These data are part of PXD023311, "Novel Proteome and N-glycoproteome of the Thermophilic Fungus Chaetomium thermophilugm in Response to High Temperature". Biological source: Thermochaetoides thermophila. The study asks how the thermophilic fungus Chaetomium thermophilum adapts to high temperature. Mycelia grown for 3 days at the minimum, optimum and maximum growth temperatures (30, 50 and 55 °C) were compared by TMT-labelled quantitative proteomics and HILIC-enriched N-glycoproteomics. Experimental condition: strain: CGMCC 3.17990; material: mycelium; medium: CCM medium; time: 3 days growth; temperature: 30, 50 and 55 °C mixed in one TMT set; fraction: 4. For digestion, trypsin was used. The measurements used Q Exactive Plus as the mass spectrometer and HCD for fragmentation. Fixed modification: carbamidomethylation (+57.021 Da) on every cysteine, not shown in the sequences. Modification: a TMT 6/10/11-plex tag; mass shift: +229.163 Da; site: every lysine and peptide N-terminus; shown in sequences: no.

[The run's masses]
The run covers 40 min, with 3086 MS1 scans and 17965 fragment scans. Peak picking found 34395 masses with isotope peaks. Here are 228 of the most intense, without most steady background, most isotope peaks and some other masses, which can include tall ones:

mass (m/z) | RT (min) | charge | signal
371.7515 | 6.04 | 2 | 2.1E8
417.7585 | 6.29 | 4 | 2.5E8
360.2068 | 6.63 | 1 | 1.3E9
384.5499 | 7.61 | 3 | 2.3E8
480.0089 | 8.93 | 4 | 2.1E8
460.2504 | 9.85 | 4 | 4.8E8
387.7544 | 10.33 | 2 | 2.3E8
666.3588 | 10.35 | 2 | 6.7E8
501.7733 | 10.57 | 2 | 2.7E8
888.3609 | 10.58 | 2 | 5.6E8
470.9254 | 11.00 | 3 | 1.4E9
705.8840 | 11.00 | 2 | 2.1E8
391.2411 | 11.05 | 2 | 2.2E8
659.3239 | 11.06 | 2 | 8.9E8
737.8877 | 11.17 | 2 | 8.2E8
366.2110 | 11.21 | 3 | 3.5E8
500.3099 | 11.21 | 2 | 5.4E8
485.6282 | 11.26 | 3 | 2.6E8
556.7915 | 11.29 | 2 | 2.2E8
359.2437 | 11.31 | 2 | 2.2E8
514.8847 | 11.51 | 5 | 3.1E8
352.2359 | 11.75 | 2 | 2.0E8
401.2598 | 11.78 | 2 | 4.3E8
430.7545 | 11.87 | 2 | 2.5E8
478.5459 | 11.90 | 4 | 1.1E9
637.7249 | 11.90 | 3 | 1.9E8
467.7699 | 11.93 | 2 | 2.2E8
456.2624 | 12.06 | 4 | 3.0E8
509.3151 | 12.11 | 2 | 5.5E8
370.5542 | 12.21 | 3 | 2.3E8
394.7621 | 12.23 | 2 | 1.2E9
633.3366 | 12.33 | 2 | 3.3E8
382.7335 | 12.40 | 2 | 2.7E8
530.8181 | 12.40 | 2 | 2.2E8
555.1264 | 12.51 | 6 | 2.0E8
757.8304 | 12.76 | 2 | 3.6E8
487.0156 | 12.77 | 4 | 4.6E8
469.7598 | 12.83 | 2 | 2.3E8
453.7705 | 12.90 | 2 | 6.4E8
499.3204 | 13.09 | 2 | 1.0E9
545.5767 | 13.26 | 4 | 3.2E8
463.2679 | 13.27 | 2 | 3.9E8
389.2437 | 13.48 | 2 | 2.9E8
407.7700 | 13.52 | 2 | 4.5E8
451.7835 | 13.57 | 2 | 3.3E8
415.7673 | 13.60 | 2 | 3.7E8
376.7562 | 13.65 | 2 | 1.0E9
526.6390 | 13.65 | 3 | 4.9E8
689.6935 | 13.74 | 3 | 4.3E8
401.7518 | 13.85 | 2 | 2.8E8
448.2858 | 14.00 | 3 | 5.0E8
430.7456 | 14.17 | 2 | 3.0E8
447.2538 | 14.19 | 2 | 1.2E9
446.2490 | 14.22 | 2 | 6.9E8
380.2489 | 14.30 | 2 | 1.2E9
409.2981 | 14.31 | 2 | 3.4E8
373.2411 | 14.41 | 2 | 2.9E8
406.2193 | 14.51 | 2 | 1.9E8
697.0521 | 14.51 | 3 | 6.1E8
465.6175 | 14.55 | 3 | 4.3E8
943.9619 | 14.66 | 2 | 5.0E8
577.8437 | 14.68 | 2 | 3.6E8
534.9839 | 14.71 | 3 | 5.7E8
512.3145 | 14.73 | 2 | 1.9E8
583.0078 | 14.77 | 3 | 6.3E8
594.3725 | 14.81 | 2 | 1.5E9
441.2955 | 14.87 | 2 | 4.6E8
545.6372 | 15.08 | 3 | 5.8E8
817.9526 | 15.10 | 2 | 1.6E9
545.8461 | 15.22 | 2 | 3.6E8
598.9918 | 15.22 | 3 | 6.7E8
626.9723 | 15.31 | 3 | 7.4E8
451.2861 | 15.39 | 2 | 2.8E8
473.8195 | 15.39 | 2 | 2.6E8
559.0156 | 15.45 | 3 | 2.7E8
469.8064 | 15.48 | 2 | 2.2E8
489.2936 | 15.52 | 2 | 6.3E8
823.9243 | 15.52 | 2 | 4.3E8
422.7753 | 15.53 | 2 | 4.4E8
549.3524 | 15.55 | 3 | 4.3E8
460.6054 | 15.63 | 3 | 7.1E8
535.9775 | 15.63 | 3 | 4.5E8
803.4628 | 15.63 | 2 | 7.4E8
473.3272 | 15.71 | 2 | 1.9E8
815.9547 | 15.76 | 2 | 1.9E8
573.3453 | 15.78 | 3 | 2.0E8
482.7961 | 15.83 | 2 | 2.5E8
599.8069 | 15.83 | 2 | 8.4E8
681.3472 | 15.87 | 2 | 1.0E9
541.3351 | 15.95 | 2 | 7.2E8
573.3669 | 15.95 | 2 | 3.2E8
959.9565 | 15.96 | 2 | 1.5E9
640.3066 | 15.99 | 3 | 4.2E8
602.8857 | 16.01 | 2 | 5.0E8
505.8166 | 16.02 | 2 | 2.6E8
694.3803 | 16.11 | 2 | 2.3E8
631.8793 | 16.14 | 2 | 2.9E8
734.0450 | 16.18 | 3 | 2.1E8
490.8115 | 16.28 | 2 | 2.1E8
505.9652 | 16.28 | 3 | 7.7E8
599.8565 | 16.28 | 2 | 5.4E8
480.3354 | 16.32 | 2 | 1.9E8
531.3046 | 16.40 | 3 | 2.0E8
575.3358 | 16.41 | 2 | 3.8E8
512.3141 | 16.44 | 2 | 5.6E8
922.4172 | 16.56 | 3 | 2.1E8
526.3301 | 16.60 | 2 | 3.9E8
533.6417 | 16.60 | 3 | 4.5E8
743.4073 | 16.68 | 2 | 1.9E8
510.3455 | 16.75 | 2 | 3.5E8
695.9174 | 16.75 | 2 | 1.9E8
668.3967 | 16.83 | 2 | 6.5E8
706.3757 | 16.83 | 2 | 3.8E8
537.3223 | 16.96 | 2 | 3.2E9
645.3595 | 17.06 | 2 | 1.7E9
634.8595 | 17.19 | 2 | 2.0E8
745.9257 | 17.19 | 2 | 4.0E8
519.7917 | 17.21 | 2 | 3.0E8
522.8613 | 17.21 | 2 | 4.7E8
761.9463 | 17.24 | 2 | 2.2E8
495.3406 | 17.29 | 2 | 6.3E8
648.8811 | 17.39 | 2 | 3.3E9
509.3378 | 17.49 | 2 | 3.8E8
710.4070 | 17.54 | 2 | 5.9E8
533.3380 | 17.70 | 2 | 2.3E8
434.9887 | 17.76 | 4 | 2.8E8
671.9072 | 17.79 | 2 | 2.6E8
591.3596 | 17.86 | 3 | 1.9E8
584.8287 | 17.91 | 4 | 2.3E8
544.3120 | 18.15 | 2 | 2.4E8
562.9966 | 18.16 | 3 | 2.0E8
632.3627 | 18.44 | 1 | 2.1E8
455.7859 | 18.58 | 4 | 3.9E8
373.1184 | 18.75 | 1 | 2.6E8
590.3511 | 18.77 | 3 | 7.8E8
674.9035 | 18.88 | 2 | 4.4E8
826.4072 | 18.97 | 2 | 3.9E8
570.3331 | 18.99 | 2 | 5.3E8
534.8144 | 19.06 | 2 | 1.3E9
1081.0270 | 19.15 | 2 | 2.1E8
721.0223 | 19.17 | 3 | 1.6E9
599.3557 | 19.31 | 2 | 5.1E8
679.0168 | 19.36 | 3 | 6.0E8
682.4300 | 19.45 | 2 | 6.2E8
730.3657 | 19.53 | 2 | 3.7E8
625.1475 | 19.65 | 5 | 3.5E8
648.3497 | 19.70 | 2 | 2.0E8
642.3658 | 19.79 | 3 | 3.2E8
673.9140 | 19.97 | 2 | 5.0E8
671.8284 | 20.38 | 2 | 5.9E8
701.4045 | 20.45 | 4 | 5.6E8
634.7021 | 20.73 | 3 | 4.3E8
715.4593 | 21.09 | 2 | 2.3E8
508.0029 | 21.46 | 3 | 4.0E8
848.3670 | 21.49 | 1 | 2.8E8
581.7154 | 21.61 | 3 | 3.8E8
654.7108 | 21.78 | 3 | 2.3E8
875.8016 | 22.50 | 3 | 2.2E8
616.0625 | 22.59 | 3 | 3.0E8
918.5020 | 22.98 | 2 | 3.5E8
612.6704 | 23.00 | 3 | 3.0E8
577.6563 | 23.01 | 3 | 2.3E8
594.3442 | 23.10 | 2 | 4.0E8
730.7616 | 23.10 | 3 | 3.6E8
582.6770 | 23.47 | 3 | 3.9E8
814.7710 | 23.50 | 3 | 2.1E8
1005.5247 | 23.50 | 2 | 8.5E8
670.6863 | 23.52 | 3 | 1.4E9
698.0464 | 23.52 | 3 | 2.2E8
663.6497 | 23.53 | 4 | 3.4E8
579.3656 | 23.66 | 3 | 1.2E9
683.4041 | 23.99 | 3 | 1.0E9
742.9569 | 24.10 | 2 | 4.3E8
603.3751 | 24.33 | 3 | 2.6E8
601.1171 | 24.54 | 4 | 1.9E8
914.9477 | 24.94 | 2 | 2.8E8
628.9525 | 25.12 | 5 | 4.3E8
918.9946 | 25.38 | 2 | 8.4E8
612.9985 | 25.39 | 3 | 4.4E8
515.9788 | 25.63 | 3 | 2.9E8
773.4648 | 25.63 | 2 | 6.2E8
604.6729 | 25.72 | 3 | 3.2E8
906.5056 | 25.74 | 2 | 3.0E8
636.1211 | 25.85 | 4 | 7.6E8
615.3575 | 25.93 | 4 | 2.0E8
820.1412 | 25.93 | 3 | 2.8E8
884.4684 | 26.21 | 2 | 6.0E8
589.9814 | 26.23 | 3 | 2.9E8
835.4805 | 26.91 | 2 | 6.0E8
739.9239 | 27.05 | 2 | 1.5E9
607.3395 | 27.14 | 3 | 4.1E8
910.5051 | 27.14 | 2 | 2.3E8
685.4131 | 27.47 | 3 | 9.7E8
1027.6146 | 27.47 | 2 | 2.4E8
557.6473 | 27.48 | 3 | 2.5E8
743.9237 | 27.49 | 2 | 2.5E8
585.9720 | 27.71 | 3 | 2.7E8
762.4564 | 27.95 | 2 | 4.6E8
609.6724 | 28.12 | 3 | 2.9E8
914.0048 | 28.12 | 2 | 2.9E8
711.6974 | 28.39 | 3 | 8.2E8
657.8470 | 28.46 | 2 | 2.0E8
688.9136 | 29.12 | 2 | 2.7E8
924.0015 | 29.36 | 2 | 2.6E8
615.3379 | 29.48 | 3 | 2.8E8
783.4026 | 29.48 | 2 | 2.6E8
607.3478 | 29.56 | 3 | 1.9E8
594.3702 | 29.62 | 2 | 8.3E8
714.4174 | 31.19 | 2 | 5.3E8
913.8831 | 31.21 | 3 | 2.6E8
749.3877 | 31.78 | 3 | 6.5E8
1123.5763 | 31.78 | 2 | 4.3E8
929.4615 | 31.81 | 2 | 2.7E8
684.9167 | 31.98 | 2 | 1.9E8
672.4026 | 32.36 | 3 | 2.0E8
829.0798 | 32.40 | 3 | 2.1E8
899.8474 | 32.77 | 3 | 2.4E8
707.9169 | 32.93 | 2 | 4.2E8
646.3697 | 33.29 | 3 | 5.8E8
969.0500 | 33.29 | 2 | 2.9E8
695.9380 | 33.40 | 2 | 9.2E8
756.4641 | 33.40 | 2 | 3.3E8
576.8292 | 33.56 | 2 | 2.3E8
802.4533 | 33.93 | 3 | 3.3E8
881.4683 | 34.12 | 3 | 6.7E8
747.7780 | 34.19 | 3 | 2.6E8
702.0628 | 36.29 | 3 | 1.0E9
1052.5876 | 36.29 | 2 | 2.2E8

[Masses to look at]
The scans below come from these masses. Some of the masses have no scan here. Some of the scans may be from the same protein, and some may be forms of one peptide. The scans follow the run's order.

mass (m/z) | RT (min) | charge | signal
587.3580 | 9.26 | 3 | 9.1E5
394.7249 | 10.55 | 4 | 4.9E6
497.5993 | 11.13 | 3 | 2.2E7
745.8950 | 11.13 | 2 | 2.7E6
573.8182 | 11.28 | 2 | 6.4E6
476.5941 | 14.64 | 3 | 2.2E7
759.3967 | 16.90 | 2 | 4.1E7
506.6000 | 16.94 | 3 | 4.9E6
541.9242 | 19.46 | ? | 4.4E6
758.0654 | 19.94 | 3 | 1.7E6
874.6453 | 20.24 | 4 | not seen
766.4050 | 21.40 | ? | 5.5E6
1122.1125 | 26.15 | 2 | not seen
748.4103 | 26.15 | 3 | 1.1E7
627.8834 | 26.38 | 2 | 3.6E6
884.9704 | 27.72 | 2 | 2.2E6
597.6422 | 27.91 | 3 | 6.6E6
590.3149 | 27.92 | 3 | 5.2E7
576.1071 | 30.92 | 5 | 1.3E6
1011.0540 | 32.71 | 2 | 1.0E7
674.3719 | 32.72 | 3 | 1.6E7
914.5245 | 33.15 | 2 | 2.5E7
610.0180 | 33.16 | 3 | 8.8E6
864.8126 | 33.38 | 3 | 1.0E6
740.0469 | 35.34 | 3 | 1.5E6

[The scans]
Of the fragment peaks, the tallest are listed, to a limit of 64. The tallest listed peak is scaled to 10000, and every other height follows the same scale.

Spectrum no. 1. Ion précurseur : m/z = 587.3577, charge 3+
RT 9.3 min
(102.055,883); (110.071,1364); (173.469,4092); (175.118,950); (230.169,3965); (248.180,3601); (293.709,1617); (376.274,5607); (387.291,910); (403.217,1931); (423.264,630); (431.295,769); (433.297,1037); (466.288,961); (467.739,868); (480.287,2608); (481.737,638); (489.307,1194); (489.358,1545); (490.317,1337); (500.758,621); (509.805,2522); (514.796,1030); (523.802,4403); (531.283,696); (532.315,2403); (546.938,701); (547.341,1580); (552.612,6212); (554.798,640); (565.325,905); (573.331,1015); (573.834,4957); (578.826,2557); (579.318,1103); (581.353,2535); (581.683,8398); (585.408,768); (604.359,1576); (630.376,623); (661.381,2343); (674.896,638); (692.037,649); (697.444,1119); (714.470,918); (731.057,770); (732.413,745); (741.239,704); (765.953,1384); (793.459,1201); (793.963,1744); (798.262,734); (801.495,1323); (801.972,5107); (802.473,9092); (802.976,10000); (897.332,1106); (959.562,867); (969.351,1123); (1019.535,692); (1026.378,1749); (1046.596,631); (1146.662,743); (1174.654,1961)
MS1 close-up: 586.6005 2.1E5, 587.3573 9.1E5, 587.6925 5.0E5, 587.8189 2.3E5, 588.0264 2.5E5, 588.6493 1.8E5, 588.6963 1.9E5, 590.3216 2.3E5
Putative IDs: {"KGSNNSQPIK": 0.99}
Protein: Isoleucine--tRNA ligase, mitochondrial (CTHT_0073700, G0SHX4, Chaetomium thermophilum)
Annotation: 230.169 (tag ion); 293.709 (y3++); 376.274 (y1); 423.264 (b4++); 480.287 (b5++); 489.358 (y2); 514.796 (b6-H2O++); 523.802 (b6++); 578.826 (b7-H2O++); 579.318 (b7-NH3++); 581.353 (precursor-H2O+++); 581.683 (precursor-NH3+++); 697.444 (y4-NH3); 714.470 (y4); 801.495 (y5); 959.562 (b5); 1046.596 (b6); 1146.662 (a7); 1174.654 (b7)

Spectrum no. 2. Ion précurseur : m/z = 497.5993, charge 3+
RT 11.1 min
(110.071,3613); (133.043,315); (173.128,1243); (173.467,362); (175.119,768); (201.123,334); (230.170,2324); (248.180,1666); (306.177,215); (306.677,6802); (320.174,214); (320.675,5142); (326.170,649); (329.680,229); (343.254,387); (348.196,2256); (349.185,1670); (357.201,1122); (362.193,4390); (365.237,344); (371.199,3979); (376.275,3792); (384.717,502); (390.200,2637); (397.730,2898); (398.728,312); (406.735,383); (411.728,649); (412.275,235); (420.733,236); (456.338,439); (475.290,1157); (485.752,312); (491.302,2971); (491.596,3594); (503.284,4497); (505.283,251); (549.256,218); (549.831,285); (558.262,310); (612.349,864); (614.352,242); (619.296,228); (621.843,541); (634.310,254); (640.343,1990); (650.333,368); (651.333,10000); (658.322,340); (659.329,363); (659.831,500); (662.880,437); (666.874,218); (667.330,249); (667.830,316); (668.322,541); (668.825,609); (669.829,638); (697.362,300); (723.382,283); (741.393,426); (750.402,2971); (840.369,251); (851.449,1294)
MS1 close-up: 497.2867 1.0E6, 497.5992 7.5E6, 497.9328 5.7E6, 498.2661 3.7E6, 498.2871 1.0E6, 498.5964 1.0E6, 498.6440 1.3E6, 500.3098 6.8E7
Putative IDs: {"CLHTVCDK": 0.99}
Protein: asparagine synthase (glutamine-hydrolyzing) (CTHT_0063130, G0SEB2, Chaetomium thermophilum)
Annotation: 110.071 (immonium H); 133.043 (immonium C(cam)); 173.128 (internal TV-CO); 201.123 (internal TV); 230.170 (tag ion); 320.675 (b3++); 326.170 (y3++); 362.193 (b4-H2O++); 371.199 (b4++); 376.275 (y1); 390.200 (b1); 411.728 (b5-H2O++); 420.733 (b5++); 475.290 (a2); 485.752 (y6-H2O++); 491.302 (y2); 491.596 (precursor-H2O+++); 503.284 (b2); 549.256 (b7-H2O++); 558.262 (b7++); 612.349 (a3); 634.310 (y3-NH3); 640.343 (b3); 651.333 (y3); 723.382 (b4-H2O); 741.393 (b4); 750.402 (y4); 851.449 (y5)

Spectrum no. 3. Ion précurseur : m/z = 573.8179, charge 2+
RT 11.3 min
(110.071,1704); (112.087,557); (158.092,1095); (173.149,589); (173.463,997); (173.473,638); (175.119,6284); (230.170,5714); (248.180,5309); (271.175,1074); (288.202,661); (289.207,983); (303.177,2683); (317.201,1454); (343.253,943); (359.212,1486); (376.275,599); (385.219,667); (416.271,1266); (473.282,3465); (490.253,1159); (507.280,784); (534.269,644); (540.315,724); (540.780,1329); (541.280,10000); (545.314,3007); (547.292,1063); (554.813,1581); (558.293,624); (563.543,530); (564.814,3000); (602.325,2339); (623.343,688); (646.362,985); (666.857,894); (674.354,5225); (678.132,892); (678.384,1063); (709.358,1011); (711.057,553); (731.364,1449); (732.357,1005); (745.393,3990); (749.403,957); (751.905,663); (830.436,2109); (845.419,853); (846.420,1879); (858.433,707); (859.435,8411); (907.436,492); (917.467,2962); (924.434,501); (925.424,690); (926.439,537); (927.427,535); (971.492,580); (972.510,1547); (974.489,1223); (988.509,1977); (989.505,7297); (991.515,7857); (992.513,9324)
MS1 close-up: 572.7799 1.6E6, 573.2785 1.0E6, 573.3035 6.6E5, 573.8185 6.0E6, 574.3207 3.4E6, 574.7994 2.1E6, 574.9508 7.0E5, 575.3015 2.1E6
Putative IDs: {"SVEEANIR": 0.99}
Protein: Hypercellular protein hypA-like protein (CTHT_0028180, G0S7H7, Chaetomium thermophilum)
Annotation: 112.087 (immonium R-NH3); 158.092 (y1-NH3); 175.119 (y1); 230.170 (tag ion); 271.175 (y2-NH3); 288.202 (y2); 289.207 (a1); 317.201 (b1); 385.219 (y3-NH3); 416.271 (b2); 473.282 (y4); 545.314 (b3); 564.814 (precursor-H2O++); 602.325 (y5); 646.362 (a4); 674.354 (b4); 731.364 (y6); 745.393 (b5); 830.436 (y7); 859.435 (b6); 972.510 (b7)

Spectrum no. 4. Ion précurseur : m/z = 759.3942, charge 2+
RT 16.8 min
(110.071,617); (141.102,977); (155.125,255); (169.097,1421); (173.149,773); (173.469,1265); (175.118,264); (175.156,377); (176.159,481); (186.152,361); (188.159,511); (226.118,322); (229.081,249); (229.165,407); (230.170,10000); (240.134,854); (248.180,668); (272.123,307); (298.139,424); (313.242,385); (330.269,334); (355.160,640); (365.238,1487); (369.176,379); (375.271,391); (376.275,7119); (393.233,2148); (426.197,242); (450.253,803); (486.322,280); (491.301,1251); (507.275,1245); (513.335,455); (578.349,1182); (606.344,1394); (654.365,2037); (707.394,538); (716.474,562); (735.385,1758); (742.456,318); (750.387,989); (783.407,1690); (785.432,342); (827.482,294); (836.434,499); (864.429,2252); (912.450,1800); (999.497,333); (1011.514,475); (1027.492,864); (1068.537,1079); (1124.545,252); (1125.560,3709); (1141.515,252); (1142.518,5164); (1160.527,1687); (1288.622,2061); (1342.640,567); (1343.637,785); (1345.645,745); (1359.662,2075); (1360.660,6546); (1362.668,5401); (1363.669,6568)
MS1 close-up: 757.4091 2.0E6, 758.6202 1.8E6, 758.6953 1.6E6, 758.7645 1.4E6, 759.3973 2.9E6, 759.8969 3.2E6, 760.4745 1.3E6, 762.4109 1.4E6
Putative IDs: {"YGGVEEYDK": 0.99}
Protein: Aminopeptidase (CTHT_0067310, G0SGR7, Chaetomium thermophilum)
Annotation: 230.170 (tag ion); 365.238 (a1); 376.275 (y1); 393.233 (b1); 450.253 (b2); 491.301 (y2); 507.275 (b3); 578.349 (a4); 606.344 (b4); 654.365 (y3); 707.394 (a5); 735.385 (b5); 750.387 (precursor-H2O++); 783.407 (y4); 836.434 (a6); 864.429 (b6); 912.450 (y5); 999.497 (a7); 1011.514 (y6); 1027.492 (b7); 1068.537 (y7); 1125.560 (y8); 1142.518 (b8)

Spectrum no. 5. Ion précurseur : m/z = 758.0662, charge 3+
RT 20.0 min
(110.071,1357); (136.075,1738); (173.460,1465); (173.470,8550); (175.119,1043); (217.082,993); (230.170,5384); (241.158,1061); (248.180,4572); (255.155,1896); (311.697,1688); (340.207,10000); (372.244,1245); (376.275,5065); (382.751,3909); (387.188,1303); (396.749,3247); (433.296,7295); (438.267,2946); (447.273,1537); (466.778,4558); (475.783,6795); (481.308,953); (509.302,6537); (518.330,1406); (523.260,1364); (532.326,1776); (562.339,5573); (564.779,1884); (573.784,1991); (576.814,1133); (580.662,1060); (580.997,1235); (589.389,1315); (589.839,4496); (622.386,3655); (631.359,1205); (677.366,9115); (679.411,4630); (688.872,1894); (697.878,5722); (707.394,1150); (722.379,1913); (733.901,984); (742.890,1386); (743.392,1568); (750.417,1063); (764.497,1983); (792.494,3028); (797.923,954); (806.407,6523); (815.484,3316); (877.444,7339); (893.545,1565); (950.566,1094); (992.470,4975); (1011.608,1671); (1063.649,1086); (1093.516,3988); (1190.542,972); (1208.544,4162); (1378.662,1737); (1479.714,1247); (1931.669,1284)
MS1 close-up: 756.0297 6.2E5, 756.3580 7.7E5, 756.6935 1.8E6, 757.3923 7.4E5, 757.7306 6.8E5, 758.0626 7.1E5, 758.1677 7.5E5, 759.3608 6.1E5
Putative IDs: {"AAHLGITGLDTDAEDEGK via the M+1 peak": 0.99}
Protein: Isoleucine--tRNA ligase, mitochondrial (CTHT_0073700, G0SHX4, Chaetomium thermophilum)
Annotation: 110.071 (immonium H); 217.082 (internal DT); 230.170 (tag ion); 255.155 (b3++); 311.697 (b4++); 340.207 (b5++); 372.244 (b2); 376.275 (y1); 387.188 (internal TGLD); 396.749 (b6++); 433.296 (y2); 438.267 (b7-H2O++); 447.273 (b7++); 466.778 (b8-H2O++); 475.783 (b8++); 481.308 (a3); 509.302 (b3); 532.326 (b9++); 562.339 (y3); 589.839 (b10++); 622.386 (b4); 631.359 (b11-H2O++); 677.366 (y4); 679.411 (b5); 688.872 (b12-H2O++); 697.878 (b12++); 764.497 (a6); 792.494 (b6); 797.923 (b14++); 806.407 (y5); 877.444 (y6); 893.545 (b7); 950.566 (b8); 992.470 (y7); 1063.649 (b9); 1093.516 (y8); 1190.542 (y9-H2O); 1208.544 (y9); 1378.662 (y11)

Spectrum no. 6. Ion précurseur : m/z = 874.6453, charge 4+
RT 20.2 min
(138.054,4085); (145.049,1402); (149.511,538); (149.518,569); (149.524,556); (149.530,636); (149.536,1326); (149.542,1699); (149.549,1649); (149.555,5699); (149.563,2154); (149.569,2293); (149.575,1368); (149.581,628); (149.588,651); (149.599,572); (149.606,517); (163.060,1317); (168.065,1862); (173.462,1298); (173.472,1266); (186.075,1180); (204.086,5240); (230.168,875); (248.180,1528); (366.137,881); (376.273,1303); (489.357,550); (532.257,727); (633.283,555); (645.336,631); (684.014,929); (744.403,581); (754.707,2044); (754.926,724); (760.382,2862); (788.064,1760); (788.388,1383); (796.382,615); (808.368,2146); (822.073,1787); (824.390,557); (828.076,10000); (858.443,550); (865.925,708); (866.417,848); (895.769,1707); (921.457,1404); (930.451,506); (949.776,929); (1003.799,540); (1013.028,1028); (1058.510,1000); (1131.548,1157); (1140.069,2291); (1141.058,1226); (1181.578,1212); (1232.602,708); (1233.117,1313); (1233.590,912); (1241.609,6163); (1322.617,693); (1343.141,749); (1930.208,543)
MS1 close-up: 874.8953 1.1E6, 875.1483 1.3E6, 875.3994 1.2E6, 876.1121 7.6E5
Putative IDs: {"TAENVN(+1216.42)VTYHIFEHYGR": 0.90}
Protein: Gylcosyl hydrolase 115 C-terminal domain-containing protein (CTHT_0018210, G0S2R7, Chaetomium thermophilum)
Annotation: 138.054 (HexNAc fragment); 168.065 (HexNAc-2H2O); 186.075 (HexNAc-H2O); 204.086 (HexNAc); 230.168 (tag ion); 366.137 (HexHexNAc); 532.257 (y4); 645.336 (b4); 744.403 (b5); 760.382 (Y0+++); 808.368 (y6); 828.076 (Y1+++); 858.443 (b6); 865.925 (b13-NH3++); 866.417 (y14-NH3++); 895.769 (Y2+++); 921.457 (y7); 949.776 (Y3+++); 1003.799 (Y4+++); 1058.510 (y8); 1140.069 (Y0++); 1241.609 (Y1++); 1322.617 (y10); 1343.141 (Y2++)

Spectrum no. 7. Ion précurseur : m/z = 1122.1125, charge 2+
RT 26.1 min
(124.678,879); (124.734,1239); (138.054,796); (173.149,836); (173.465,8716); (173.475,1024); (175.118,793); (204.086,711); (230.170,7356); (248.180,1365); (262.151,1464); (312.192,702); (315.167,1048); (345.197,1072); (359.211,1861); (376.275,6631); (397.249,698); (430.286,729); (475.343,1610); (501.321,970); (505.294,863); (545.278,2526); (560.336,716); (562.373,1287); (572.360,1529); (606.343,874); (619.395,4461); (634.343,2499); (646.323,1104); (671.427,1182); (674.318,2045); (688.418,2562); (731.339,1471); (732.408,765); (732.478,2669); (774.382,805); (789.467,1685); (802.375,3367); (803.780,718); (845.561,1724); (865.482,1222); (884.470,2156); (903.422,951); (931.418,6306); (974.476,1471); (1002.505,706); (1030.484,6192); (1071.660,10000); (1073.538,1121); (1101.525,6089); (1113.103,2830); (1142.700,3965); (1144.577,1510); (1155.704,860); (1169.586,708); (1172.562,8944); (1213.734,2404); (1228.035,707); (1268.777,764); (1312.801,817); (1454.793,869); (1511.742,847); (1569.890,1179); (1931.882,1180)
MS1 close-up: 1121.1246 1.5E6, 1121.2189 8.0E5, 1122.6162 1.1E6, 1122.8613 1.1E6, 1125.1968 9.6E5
Putative IDs: {"EGEEGAEVAAPEILGSVK": 0.99}
Protein: Isoleucine--tRNA ligase, mitochondrial (CTHT_0073700, G0SHX4, Chaetomium thermophilum)
Annotation: 230.170 (tag ion); 359.211 (b1); 376.275 (y1); 475.343 (y2); 545.278 (b3); 562.373 (y3); 619.395 (y4); 646.323 (a4); 674.318 (b4); 731.339 (b5); 732.478 (y5); 774.382 (a6); 802.375 (b6); 845.561 (y6); 903.422 (a7); 931.418 (b7); 1030.484 (b8); 1071.660 (y8); 1101.525 (b9); 1113.103 (precursor-H2O++); 1142.700 (y9); 1172.562 (b10); 1213.734 (y10); 1312.801 (y11); 1511.742 (b13); 1569.890 (y14)

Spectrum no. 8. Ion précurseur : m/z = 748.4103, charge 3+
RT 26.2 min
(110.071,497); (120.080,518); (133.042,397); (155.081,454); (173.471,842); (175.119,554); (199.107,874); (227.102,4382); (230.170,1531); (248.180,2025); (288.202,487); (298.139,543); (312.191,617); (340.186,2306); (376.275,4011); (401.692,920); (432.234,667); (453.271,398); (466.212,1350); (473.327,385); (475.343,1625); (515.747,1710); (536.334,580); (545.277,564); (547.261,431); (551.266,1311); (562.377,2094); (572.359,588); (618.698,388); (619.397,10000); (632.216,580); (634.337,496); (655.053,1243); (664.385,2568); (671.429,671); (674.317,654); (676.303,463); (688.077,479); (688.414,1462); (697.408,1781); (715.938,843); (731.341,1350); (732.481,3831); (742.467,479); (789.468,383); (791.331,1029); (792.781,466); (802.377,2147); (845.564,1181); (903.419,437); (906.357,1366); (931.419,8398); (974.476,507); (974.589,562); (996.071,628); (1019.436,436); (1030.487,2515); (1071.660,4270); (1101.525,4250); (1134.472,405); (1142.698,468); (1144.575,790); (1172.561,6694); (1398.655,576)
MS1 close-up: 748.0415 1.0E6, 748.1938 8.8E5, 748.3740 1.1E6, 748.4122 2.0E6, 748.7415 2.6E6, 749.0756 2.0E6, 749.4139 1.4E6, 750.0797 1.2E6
The same neutral mass as scan 7, in a different charge state and at about the same time. Shared peaks include that scan's y1, y2, y3, y4, y5, y6, y8 and y9.
Putative IDs: {"EGEEGAEVAAPEILGSVK": 0.99}
Protein: Isoleucine--tRNA ligase, mitochondrial (CTHT_0073700, G0SHX4, Chaetomium thermophilum)
Annotation: 199.107 (internal PE-CO); 227.102 (internal PE); 230.170 (tag ion); 298.139 (internal APE); 340.186 (internal PEI); 376.275 (y1); 453.271 (internal PEIL); 475.343 (y2); 536.334 (y8++); 545.277 (b3); 562.377 (y3); 619.397 (y4); 674.317 (b4); 731.341 (b5); 732.481 (y5); 802.377 (b6); 845.564 (y6); 903.419 (a7); 931.419 (b7); 1030.487 (b8); 1071.660 (y8); 1101.525 (b9); 1142.698 (y9); 1172.561 (b10); 1398.655 (b12)

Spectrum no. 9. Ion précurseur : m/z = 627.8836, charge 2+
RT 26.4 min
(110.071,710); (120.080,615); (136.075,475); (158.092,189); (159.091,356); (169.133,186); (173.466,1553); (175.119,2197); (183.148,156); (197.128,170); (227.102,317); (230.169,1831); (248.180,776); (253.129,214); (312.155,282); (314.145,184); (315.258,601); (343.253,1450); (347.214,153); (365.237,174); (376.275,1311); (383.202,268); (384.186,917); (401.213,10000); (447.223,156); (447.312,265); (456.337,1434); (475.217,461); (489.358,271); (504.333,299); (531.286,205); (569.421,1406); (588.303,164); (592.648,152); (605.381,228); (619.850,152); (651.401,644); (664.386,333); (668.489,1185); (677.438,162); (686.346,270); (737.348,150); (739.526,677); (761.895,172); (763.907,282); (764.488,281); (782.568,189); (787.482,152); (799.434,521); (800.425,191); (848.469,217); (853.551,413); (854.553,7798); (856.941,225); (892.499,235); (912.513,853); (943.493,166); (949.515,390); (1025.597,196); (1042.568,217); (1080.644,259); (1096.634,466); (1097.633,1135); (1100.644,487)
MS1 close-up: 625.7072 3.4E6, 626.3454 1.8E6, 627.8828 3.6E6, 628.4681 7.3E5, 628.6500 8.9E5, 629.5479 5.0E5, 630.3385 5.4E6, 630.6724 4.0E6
Putative IDs: {"LLLVADPER": 0.99}
Protein: WD40 domain-containing protein (CTHT_0026240, G0S6C2, Chaetomium thermophilum)
Annotation: 158.092 (y1-NH3); 175.119 (y1); 227.102 (internal PE); 230.169 (tag ion); 315.258 (a1); 343.253 (b1); 383.202 (y3-H2O); 384.186 (y3-NH3); 401.213 (y3); 456.337 (b2); 569.421 (b3); 668.489 (b4); 686.346 (y6); 739.526 (b5); 799.434 (y7); 854.553 (b6); 912.513 (y8); 1080.644 (b8)

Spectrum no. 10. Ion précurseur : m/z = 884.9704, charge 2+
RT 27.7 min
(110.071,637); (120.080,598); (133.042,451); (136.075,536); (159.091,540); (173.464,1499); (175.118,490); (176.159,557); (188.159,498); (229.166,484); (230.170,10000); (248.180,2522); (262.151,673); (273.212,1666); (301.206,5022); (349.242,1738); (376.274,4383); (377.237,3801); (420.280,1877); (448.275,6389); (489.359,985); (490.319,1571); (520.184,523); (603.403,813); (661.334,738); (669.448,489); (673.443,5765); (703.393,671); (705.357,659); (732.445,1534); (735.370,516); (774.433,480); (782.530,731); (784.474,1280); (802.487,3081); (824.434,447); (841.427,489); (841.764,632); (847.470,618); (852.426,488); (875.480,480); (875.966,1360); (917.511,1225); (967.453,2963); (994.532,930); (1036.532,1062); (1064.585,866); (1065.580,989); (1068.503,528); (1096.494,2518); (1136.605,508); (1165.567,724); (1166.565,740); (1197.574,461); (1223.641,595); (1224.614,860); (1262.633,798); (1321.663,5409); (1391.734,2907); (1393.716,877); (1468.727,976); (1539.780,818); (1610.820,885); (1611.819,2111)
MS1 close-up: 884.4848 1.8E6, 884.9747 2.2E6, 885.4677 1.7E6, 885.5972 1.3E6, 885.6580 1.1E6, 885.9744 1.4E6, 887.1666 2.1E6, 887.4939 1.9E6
Putative IDs: {"AFPCFDEPSLK": 0.99}
Protein: Aminopeptidase (CTHT_0067310, G0SGR7, Chaetomium thermophilum)
Annotation: 120.080 (immonium F); 133.042 (immonium C(cam)); 230.170 (tag ion); 273.212 (a1); 301.206 (b1); 376.274 (y1); 420.280 (a2); 448.275 (b2); 489.359 (y2); 520.184 (internal PCFD); 661.334 (y9++); 673.443 (y4); 705.357 (b4); 784.474 (y5-H2O); 802.487 (y5); 824.434 (a5); 852.426 (b5); 875.966 (precursor-H2O++); 917.511 (y6); 967.453 (b6); 1064.585 (y7); 1065.580 (y7 M+1); 1068.503 (a7); 1096.494 (b7); 1224.614 (y8); 1321.663 (y9); 1468.727 (y10)

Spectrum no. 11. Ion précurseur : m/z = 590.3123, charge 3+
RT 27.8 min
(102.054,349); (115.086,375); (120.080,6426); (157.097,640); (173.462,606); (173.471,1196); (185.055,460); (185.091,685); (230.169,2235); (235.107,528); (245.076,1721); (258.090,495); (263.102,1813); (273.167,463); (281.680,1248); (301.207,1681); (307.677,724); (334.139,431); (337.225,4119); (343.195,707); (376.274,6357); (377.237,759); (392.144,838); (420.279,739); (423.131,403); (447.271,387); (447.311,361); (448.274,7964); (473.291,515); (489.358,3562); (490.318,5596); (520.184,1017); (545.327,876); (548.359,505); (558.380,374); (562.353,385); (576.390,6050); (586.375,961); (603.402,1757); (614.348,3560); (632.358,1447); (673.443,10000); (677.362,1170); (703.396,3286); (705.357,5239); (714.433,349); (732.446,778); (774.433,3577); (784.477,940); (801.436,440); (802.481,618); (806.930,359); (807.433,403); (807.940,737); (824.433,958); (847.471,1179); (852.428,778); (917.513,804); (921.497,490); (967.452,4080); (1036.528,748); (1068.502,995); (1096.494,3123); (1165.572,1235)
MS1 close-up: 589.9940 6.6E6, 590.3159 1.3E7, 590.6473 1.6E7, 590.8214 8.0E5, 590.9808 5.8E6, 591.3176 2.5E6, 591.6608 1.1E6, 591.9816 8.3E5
Same neutral mass as scan 10, at another charge and at about the same time. Shared peaks include that scan's b5, b6, b7, y1, y2, y4, y5 and y6.
Putative IDs: {"AFPCFDEPSLK": 0.99}
Protein: Aminopeptidase (CTHT_0067310, G0SGR7, Chaetomium thermophilum)
Annotation: 102.054 (immonium E); 120.080 (immonium F); 157.097 (internal PS-CO); 185.091 (internal PS); 230.169 (tag ion); 235.107 (internal FD-CO); 245.076 (internal DE); 258.090 (internal PC); 263.102 (internal FD); 301.207 (b1); 337.225 (y4++); 376.274 (y1); 392.144 (internal FDE); 420.279 (a2); 423.131 (internal CFD); 448.274 (b2); 489.358 (y2); 520.184 (internal PCFD); 545.327 (b3); 558.380 (y3-H2O); 576.390 (y3); 673.443 (y4); 677.362 (a4); 705.357 (b4); 784.477 (y5-H2O); 802.481 (y5); 824.433 (a5); 852.428 (b5); 917.513 (y6); 967.452 (b6); 1068.502 (a7); 1096.494 (b7)

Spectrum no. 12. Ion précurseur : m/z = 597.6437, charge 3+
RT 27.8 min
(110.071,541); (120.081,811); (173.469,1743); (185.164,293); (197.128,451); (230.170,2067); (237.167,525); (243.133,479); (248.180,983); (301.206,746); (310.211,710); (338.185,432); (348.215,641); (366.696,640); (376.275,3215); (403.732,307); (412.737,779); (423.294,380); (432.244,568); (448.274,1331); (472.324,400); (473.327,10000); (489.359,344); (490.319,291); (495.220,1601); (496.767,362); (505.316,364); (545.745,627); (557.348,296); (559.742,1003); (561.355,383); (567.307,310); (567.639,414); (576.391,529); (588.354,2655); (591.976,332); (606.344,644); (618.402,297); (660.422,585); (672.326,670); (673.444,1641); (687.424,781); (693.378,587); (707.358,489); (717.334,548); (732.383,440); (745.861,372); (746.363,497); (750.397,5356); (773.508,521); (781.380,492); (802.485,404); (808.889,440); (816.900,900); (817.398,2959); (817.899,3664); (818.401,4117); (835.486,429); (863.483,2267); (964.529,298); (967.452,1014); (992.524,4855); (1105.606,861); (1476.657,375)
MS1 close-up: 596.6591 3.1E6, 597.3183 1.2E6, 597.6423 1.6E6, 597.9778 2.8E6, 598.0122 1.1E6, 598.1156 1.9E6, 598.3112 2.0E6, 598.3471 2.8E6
Putative IDs: {"AFPCFDEPSLK, carrying a sodium ion in place of a proton (+21.982 Da) at an undetermined site": 0.40}
Protein: Aminopeptidase (CTHT_0067310, G0SGR7, Chaetomium thermophilum), if the peptide is right
Annotation: 120.081 (immonium F); 230.170 (tag ion); 301.206 (b1); 376.275 (y1); 448.274 (b2); 489.359 (y2); 576.391 (y3); 672.326 (y9++); 673.444 (y4); 745.861 (y10++); 746.363 (y10++ M+1); 802.485 (y5)

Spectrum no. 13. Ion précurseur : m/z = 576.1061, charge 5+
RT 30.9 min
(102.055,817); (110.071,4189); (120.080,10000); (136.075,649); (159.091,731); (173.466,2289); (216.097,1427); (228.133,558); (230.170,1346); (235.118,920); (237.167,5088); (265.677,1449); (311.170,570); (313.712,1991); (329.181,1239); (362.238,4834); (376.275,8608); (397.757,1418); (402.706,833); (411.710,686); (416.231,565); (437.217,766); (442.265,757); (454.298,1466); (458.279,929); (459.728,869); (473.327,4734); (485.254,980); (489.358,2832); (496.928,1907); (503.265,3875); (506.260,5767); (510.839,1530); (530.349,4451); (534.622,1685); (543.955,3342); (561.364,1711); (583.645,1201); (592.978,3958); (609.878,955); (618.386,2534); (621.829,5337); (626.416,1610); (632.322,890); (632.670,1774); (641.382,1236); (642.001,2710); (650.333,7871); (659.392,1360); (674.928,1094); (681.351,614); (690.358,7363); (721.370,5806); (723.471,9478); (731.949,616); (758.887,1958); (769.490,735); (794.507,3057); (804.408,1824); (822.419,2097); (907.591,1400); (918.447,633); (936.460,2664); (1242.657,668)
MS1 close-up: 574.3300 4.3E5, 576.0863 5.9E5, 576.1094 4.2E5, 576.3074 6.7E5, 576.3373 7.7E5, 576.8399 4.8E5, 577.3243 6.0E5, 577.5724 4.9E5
Putative IDs: {"LDRGDELVDHHIFFFFEGPK": 0.95}
Protein: VOC domain-containing protein (CTHT_0037460, G0S7Y6, Chaetomium thermophilum)
Annotation: 102.055 (immonium E); 110.071 (immonium H); 120.080 (immonium F); 230.170 (tag ion); 237.167 (y2++); 265.677 (y3++); 376.275 (y1); 458.279 (b2); 473.327 (y2); 506.260 (b11+++); 530.349 (y3); 543.955 (b12+++); 592.978 (b13+++); 621.829 (b9++); 641.382 (y4-H2O); 642.001 (b14+++); 659.392 (y4); 681.351 (b10-H2O++); 690.358 (b10++); 758.887 (b11++); 1242.657 (b9)

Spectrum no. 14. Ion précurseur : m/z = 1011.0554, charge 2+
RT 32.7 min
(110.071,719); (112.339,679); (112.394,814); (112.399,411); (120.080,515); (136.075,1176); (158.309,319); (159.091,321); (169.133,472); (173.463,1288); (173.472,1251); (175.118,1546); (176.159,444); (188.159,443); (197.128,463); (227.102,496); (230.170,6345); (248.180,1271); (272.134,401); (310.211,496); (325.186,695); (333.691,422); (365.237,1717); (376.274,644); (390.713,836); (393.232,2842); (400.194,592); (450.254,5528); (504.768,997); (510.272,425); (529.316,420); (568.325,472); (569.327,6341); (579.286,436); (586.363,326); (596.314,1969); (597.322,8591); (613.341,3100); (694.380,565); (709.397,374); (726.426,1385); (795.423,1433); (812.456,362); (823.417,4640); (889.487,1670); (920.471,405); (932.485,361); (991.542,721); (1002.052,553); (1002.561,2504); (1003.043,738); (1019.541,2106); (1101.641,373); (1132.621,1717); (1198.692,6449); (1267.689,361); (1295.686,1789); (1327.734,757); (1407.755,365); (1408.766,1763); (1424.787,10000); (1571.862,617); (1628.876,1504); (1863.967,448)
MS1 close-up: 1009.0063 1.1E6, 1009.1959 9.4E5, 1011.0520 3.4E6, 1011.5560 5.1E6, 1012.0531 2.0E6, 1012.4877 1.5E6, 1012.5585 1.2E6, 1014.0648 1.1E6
Putative IDs: {"YGFPEPVLYLPVQNR": 0.99}
Protein: Gylcosyl hydrolase 115 C-terminal domain-containing protein (CTHT_0018210, G0S2R7, Chaetomium thermophilum)
Annotation: 120.080 (immonium F); 136.075 (immonium Y); 169.133 (internal PV-CO); 175.118 (y1); 197.128 (internal PV); 227.102 (internal PE); 230.170 (tag ion); 272.134 (y2-NH3); 310.211 (internal PVL); 325.186 (internal PVQ); 365.237 (a1); 393.232 (b1); 400.194 (y3-NH3); 450.254 (b2); 569.327 (a3); 596.314 (y5-NH3); 597.322 (b3); 613.341 (y5); 694.380 (b4); 709.397 (y6-NH3); 726.426 (y6); 795.423 (a5); 823.417 (b5); 889.487 (y7); 920.471 (b6); 991.542 (a7); 1002.052 (precursor-H2O++); 1019.541 (b7); 1101.641 (y9); 1132.621 (b8); 1198.692 (y10); 1267.689 (a9); 1295.686 (b9); 1327.734 (y11); 1407.755 (y12-NH3); 1408.766 (b10); 1424.787 (y12); 1571.862 (y13); 1628.876 (y14)

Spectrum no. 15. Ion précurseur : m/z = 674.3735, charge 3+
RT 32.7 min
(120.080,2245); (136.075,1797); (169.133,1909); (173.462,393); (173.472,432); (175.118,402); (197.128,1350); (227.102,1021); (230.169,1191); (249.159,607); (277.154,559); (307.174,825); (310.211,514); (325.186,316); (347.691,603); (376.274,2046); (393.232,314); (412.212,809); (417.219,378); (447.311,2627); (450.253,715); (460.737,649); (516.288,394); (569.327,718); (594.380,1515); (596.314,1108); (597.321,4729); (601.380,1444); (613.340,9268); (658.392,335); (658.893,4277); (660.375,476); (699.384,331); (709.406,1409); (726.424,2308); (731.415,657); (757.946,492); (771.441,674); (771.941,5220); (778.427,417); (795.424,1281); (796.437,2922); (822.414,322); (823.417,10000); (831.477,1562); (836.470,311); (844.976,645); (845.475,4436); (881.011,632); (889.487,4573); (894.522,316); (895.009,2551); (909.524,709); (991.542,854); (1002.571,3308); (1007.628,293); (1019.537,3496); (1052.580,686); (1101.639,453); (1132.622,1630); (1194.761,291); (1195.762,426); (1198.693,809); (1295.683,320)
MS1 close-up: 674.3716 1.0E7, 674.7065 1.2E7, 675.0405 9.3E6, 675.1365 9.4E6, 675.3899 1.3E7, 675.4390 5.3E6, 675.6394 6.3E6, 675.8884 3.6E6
The same neutral mass as scan 14, in a different charge state and at about the same time. The peaks in common include that scan's b8, b9, y1, y5, y6, y7, y9 and y10.
Putative IDs: {"YGFPEPVLYLPVQNR": 0.99}
Protein: Gylcosyl hydrolase 115 C-terminal domain-containing protein (CTHT_0018210, G0S2R7, Chaetomium thermophilum)
Annotation: 120.080 (immonium F); 136.075 (immonium Y); 169.133 (internal PV-CO); 175.118 (y1); 197.128 (internal PV); 227.102 (internal PE); 230.169 (tag ion); 249.159 (internal LY-CO); 277.154 (internal LY); 307.174 (y5++); 310.211 (internal PVL); 325.186 (internal PVQ); 393.232 (b1); 417.219 (y3); 450.253 (b2); 516.288 (y4); 569.327 (a3); 596.314 (y5-NH3); 597.321 (b3); 613.340 (y5); 726.424 (y6); 795.424 (a5); 823.417 (b5); 889.487 (y7); 991.542 (a7); 1002.571 (y8); 1019.537 (b7); 1101.639 (y9); 1132.622 (b8); 1198.693 (y10); 1295.683 (b9)
Likely co-fragmented peptide: TISEAIKDPEFVISDFAK, 4+, precursor 675.14. Ions: 376.274 (y1); 447.311 (y2); 594.380 (y3); 660.375 (b4); 709.406 (y4); 731.415 (b5); 796.437 (y5); 909.524 (y6)

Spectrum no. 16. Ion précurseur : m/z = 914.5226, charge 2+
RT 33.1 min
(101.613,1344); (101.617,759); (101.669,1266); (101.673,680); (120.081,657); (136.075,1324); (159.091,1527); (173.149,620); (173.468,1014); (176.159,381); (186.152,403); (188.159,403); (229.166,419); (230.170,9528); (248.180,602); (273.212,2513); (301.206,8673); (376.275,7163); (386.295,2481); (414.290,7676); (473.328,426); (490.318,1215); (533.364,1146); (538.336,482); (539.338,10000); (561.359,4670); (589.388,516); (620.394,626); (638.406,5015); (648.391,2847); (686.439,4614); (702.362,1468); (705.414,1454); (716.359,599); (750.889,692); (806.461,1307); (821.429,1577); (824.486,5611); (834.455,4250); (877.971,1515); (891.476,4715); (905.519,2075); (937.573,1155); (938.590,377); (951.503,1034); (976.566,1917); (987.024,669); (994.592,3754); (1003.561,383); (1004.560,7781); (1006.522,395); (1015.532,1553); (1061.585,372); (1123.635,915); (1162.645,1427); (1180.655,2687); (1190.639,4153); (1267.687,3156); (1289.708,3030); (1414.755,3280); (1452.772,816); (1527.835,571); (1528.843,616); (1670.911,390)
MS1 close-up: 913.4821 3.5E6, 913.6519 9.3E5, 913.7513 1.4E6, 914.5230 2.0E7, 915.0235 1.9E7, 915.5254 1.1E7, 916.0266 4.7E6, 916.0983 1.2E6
Putative IDs: {"AIFSGEGLWVYK": 0.99}
Protein: Altered inheritance of mitochondria protein 24, mitochondrial (CTHT_0051310, G0SDC7, Chaetomium thermophilum)
Annotation: 120.081 (immonium F); 136.075 (immonium Y); 159.091 (immonium W); 230.170 (tag ion); 273.212 (a1); 301.206 (b1); 376.275 (y1); 386.295 (a2); 414.290 (b2); 533.364 (a3); 539.338 (y2); 561.359 (b3); 620.394 (y3-H2O); 638.406 (y3); 648.391 (b4); 705.414 (b5); 806.461 (a6); 824.486 (y4); 834.455 (b6); 891.476 (b7); 905.519 (precursor-H2O++); 937.573 (y5); 976.566 (a8); 994.592 (y6); 1004.560 (b8); 1123.635 (y7); 1162.645 (y8-H2O); 1180.655 (y8); 1190.639 (b9); 1267.687 (y9); 1289.708 (b10); 1414.755 (y10); 1452.772 (b11); 1527.835 (y11); 1528.843 (y11 M+1)

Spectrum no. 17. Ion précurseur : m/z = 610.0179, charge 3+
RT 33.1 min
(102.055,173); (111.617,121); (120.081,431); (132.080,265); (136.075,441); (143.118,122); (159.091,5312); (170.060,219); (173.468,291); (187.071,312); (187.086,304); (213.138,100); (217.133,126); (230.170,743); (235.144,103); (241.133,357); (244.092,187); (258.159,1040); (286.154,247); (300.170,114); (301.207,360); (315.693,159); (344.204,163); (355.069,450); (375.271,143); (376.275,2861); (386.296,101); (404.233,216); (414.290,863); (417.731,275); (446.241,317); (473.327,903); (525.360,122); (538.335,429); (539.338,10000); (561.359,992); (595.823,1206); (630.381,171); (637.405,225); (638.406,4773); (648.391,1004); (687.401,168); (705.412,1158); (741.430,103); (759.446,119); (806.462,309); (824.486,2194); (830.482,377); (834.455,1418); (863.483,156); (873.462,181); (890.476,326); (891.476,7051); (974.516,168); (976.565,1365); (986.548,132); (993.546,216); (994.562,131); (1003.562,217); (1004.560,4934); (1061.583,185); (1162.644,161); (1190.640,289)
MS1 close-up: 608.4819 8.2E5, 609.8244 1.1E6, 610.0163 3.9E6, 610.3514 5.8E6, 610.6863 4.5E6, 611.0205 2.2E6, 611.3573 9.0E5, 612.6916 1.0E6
Same neutral mass as scan 16, at another charge and at about the same time. The peaks in common include scan 16's b6, b7, b8, b9, y1, y2, y3 and y4.
Putative IDs: {"AIFSGEGLWVYK": 0.99}
Protein: Altered inheritance of mitochondria protein 24, mitochondrial (CTHT_0051310, G0SDC7, Chaetomium thermophilum)
Annotation: 102.055 (immonium E); 120.081 (immonium F); 136.075 (immonium Y); 159.091 (immonium W); 187.071 (internal GE); 230.170 (tag ion); 244.092 (internal GEG); 258.159 (internal WV-CO); 286.154 (internal WV); 300.170 (internal LW); 301.207 (b1); 376.275 (y1); 386.296 (a2); 404.233 (y4-NH3++); 414.290 (b2); 539.338 (y2); 561.359 (b3); 630.381 (b4-H2O); 638.406 (y3); 648.391 (b4); 687.401 (b5-H2O); 705.412 (b5); 806.462 (a6); 824.486 (y4); 834.455 (b6); 863.483 (a7); 873.462 (b7-H2O); 891.476 (b7); 976.565 (a8); 986.548 (b8-H2O); 1004.560 (b8); 1162.644 (y8-H2O); 1190.640 (b9)

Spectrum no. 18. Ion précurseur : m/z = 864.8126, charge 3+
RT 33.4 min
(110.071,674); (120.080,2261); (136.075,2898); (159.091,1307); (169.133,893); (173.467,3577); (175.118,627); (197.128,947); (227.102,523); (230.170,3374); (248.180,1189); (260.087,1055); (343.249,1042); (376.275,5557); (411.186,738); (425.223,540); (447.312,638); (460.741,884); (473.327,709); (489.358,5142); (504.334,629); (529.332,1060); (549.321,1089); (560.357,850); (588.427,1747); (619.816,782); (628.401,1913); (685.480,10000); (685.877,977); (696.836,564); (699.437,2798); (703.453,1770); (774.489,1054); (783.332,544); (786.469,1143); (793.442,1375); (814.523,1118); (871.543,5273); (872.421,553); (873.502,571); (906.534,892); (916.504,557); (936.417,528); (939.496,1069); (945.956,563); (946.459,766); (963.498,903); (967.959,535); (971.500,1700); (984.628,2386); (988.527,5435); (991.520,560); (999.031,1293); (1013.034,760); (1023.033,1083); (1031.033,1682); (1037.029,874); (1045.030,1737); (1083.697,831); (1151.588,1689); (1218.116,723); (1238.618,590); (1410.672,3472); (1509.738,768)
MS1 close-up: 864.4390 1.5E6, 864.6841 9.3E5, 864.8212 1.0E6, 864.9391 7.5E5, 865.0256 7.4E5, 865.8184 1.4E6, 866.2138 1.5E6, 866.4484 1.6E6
Putative IDs: {"LWVASSDYSGDVVLGEPVLK": 0.99}
Protein: Isoleucine--tRNA ligase, mitochondrial (CTHT_0073700, G0SHX4, Chaetomium thermophilum)
Annotation: 136.075 (immonium Y); 159.091 (immonium W); 169.133 (internal PV-CO); 197.128 (internal PV); 227.102 (internal EP); 230.170 (tag ion); 260.087 (internal SGD); 376.275 (y1); 489.358 (y2); 529.332 (b2); 588.427 (y3); 628.401 (b3); 685.480 (y4); 699.437 (b4); 786.469 (b5); 814.523 (y5); 871.543 (y6); 873.502 (b6); 984.628 (y7); 988.527 (b7); 1083.697 (y8); 1151.588 (b8); 1238.618 (b9); 1410.672 (b11); 1509.738 (b12)

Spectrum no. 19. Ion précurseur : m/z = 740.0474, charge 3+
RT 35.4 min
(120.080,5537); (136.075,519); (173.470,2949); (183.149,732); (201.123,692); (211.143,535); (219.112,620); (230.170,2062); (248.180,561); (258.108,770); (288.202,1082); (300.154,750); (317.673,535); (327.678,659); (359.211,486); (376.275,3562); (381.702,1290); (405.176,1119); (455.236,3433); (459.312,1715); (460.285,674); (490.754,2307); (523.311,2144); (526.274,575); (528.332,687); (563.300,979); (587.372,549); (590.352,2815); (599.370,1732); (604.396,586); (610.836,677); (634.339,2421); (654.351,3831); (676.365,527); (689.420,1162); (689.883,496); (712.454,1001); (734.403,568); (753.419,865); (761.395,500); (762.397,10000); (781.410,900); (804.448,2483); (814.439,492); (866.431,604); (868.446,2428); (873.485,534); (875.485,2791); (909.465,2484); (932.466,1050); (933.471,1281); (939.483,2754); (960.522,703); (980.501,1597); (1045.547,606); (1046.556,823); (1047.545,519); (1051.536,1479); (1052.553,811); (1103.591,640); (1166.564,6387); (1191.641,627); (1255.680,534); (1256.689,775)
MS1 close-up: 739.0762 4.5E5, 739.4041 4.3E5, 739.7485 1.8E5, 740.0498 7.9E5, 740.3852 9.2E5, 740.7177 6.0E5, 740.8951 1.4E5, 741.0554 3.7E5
Putative IDs: {"EFGAQFAADIADVMM(+15.99)K": 0.98}
Protein: Gylcosyl hydrolase 115 C-terminal domain-containing protein (CTHT_0018210, G0S2R7, Chaetomium thermophilum)
Annotation: 120.080 (immonium F); 219.112 (internal FA); 230.170 (tag ion); 258.108 (internal AAD); 300.154 (internal ADI); 327.678 (y3++); 359.211 (b1); 376.275 (y1); 405.176 (internal FAAD); 459.312 (y2-CH4SO); 523.311 (y2); 563.300 (b3); 590.352 (y3-CH4SO); 634.339 (b4); 654.351 (y3); 689.420 (y4-CH4SO); 734.403 (a5); 753.419 (y4); 762.397 (b5); 804.448 (y5-CH4SO); 868.446 (y5); 875.485 (y6-CH4SO); 909.465 (b6); 939.483 (y6); 980.501 (b7); 1051.536 (b8); 1103.591 (y8-CH4SO); 1166.564 (b9)

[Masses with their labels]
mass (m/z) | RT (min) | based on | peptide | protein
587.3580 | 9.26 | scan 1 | KGSNNSQPIK | Isoleucine--tRNA ligase, mitochondrial (G0SHX4)
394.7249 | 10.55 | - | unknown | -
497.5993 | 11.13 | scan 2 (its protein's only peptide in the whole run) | CLHTVCDK | asparagine synthase (glutamine-hydrolyzing) (G0SEB2) (rests on one peptide)
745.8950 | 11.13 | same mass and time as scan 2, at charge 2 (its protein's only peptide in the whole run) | CLHTVCDK | asparagine synthase (glutamine-hydrolyzing) (G0SEB2) (rests on one peptide)
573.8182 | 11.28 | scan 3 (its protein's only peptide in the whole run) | SVEEANIR | Hypercellular protein hypA-like protein (G0S7H7) (rests on one peptide)
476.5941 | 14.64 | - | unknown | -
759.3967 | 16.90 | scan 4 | YGGVEEYDK | Aminopeptidase (G0SGR7)
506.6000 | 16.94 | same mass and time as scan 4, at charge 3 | YGGVEEYDK | Aminopeptidase (G0SGR7)
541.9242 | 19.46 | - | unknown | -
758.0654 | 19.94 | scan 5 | AAHLGITGLDTDAEDEGK via the M+1 peak | Isoleucine--tRNA ligase, mitochondrial (G0SHX4)
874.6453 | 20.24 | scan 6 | TAENVN(+1216.42)VTYHIFEHYGR | Gylcosyl hydrolase 115 C-terminal domain-containing protein (G0S2R7)
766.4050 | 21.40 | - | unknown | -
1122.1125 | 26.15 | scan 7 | EGEEGAEVAAPEILGSVK | Isoleucine--tRNA ligase, mitochondrial (G0SHX4)
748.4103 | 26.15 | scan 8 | EGEEGAEVAAPEILGSVK | Isoleucine--tRNA ligase, mitochondrial (G0SHX4)
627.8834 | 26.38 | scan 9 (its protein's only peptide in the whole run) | LLLVADPER | WD40 domain-containing protein (G0S6C2) (rests on one peptide)
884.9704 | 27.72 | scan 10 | AFPCFDEPSLK | Aminopeptidase (G0SGR7)
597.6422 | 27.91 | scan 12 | AFPCFDEPSLK and a sodium ion in place of a proton (+21.982 Da), position not fixed by the fragments (only a guess) | Aminopeptidase (G0SGR7), if the peptide is right
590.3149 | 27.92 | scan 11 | AFPCFDEPSLK | Aminopeptidase (G0SGR7)
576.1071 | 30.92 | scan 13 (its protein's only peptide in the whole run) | LDRGDELVDHHIFFFFEGPK | VOC domain-containing protein (G0S7Y6) (rests on one peptide)
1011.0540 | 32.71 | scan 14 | YGFPEPVLYLPVQNR | Gylcosyl hydrolase 115 C-terminal domain-containing protein (G0S2R7)
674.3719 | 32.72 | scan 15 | YGFPEPVLYLPVQNR | Gylcosyl hydrolase 115 C-terminal domain-containing protein (G0S2R7)
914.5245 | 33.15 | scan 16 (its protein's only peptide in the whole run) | AIFSGEGLWVYK | Altered inheritance of mitochondria protein 24, mitochondrial (G0SDC7) (rests on one peptide)
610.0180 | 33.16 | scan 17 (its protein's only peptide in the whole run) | AIFSGEGLWVYK | Altered inheritance of mitochondria protein 24, mitochondrial (G0SDC7) (rests on one peptide)
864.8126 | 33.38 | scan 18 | LWVASSDYSGDVVLGEPVLK | Isoleucine--tRNA ligase, mitochondrial (G0SHX4)
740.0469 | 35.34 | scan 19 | EFGAQFAADIADVMM(+15.99)K | Gylcosyl hydrolase 115 C-terminal domain-containing protein (G0S2R7)

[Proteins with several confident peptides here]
- Scans 1, 5, 7, 8 and 18: 4 peptides of Isoleucine--tRNA ligase, mitochondrial (CTHT_0073700, G0SHX4, Chaetomium thermophilum). These scans cover residues 159-176, 686-703, 1051-1060 and 1070-1089 of its 1375 residues.
- Scans 4, 10 and 11: 2 peptides of Aminopeptidase (CTHT_0067310, G0SGR7, Chaetomium thermophilum). These scans cover residues 156-166 and 723-731 of its 885 residues. Scan 12 may belong here too.
- Scans 6, 14, 15 and 19: 3 peptides of Gylcosyl hydrolase 115 C-terminal domain-containing protein (CTHT_0018210, G0S2R7, Chaetomium thermophilum). These scans cover residues 541-556, 826-840 and 874-890 of its 1073 residues.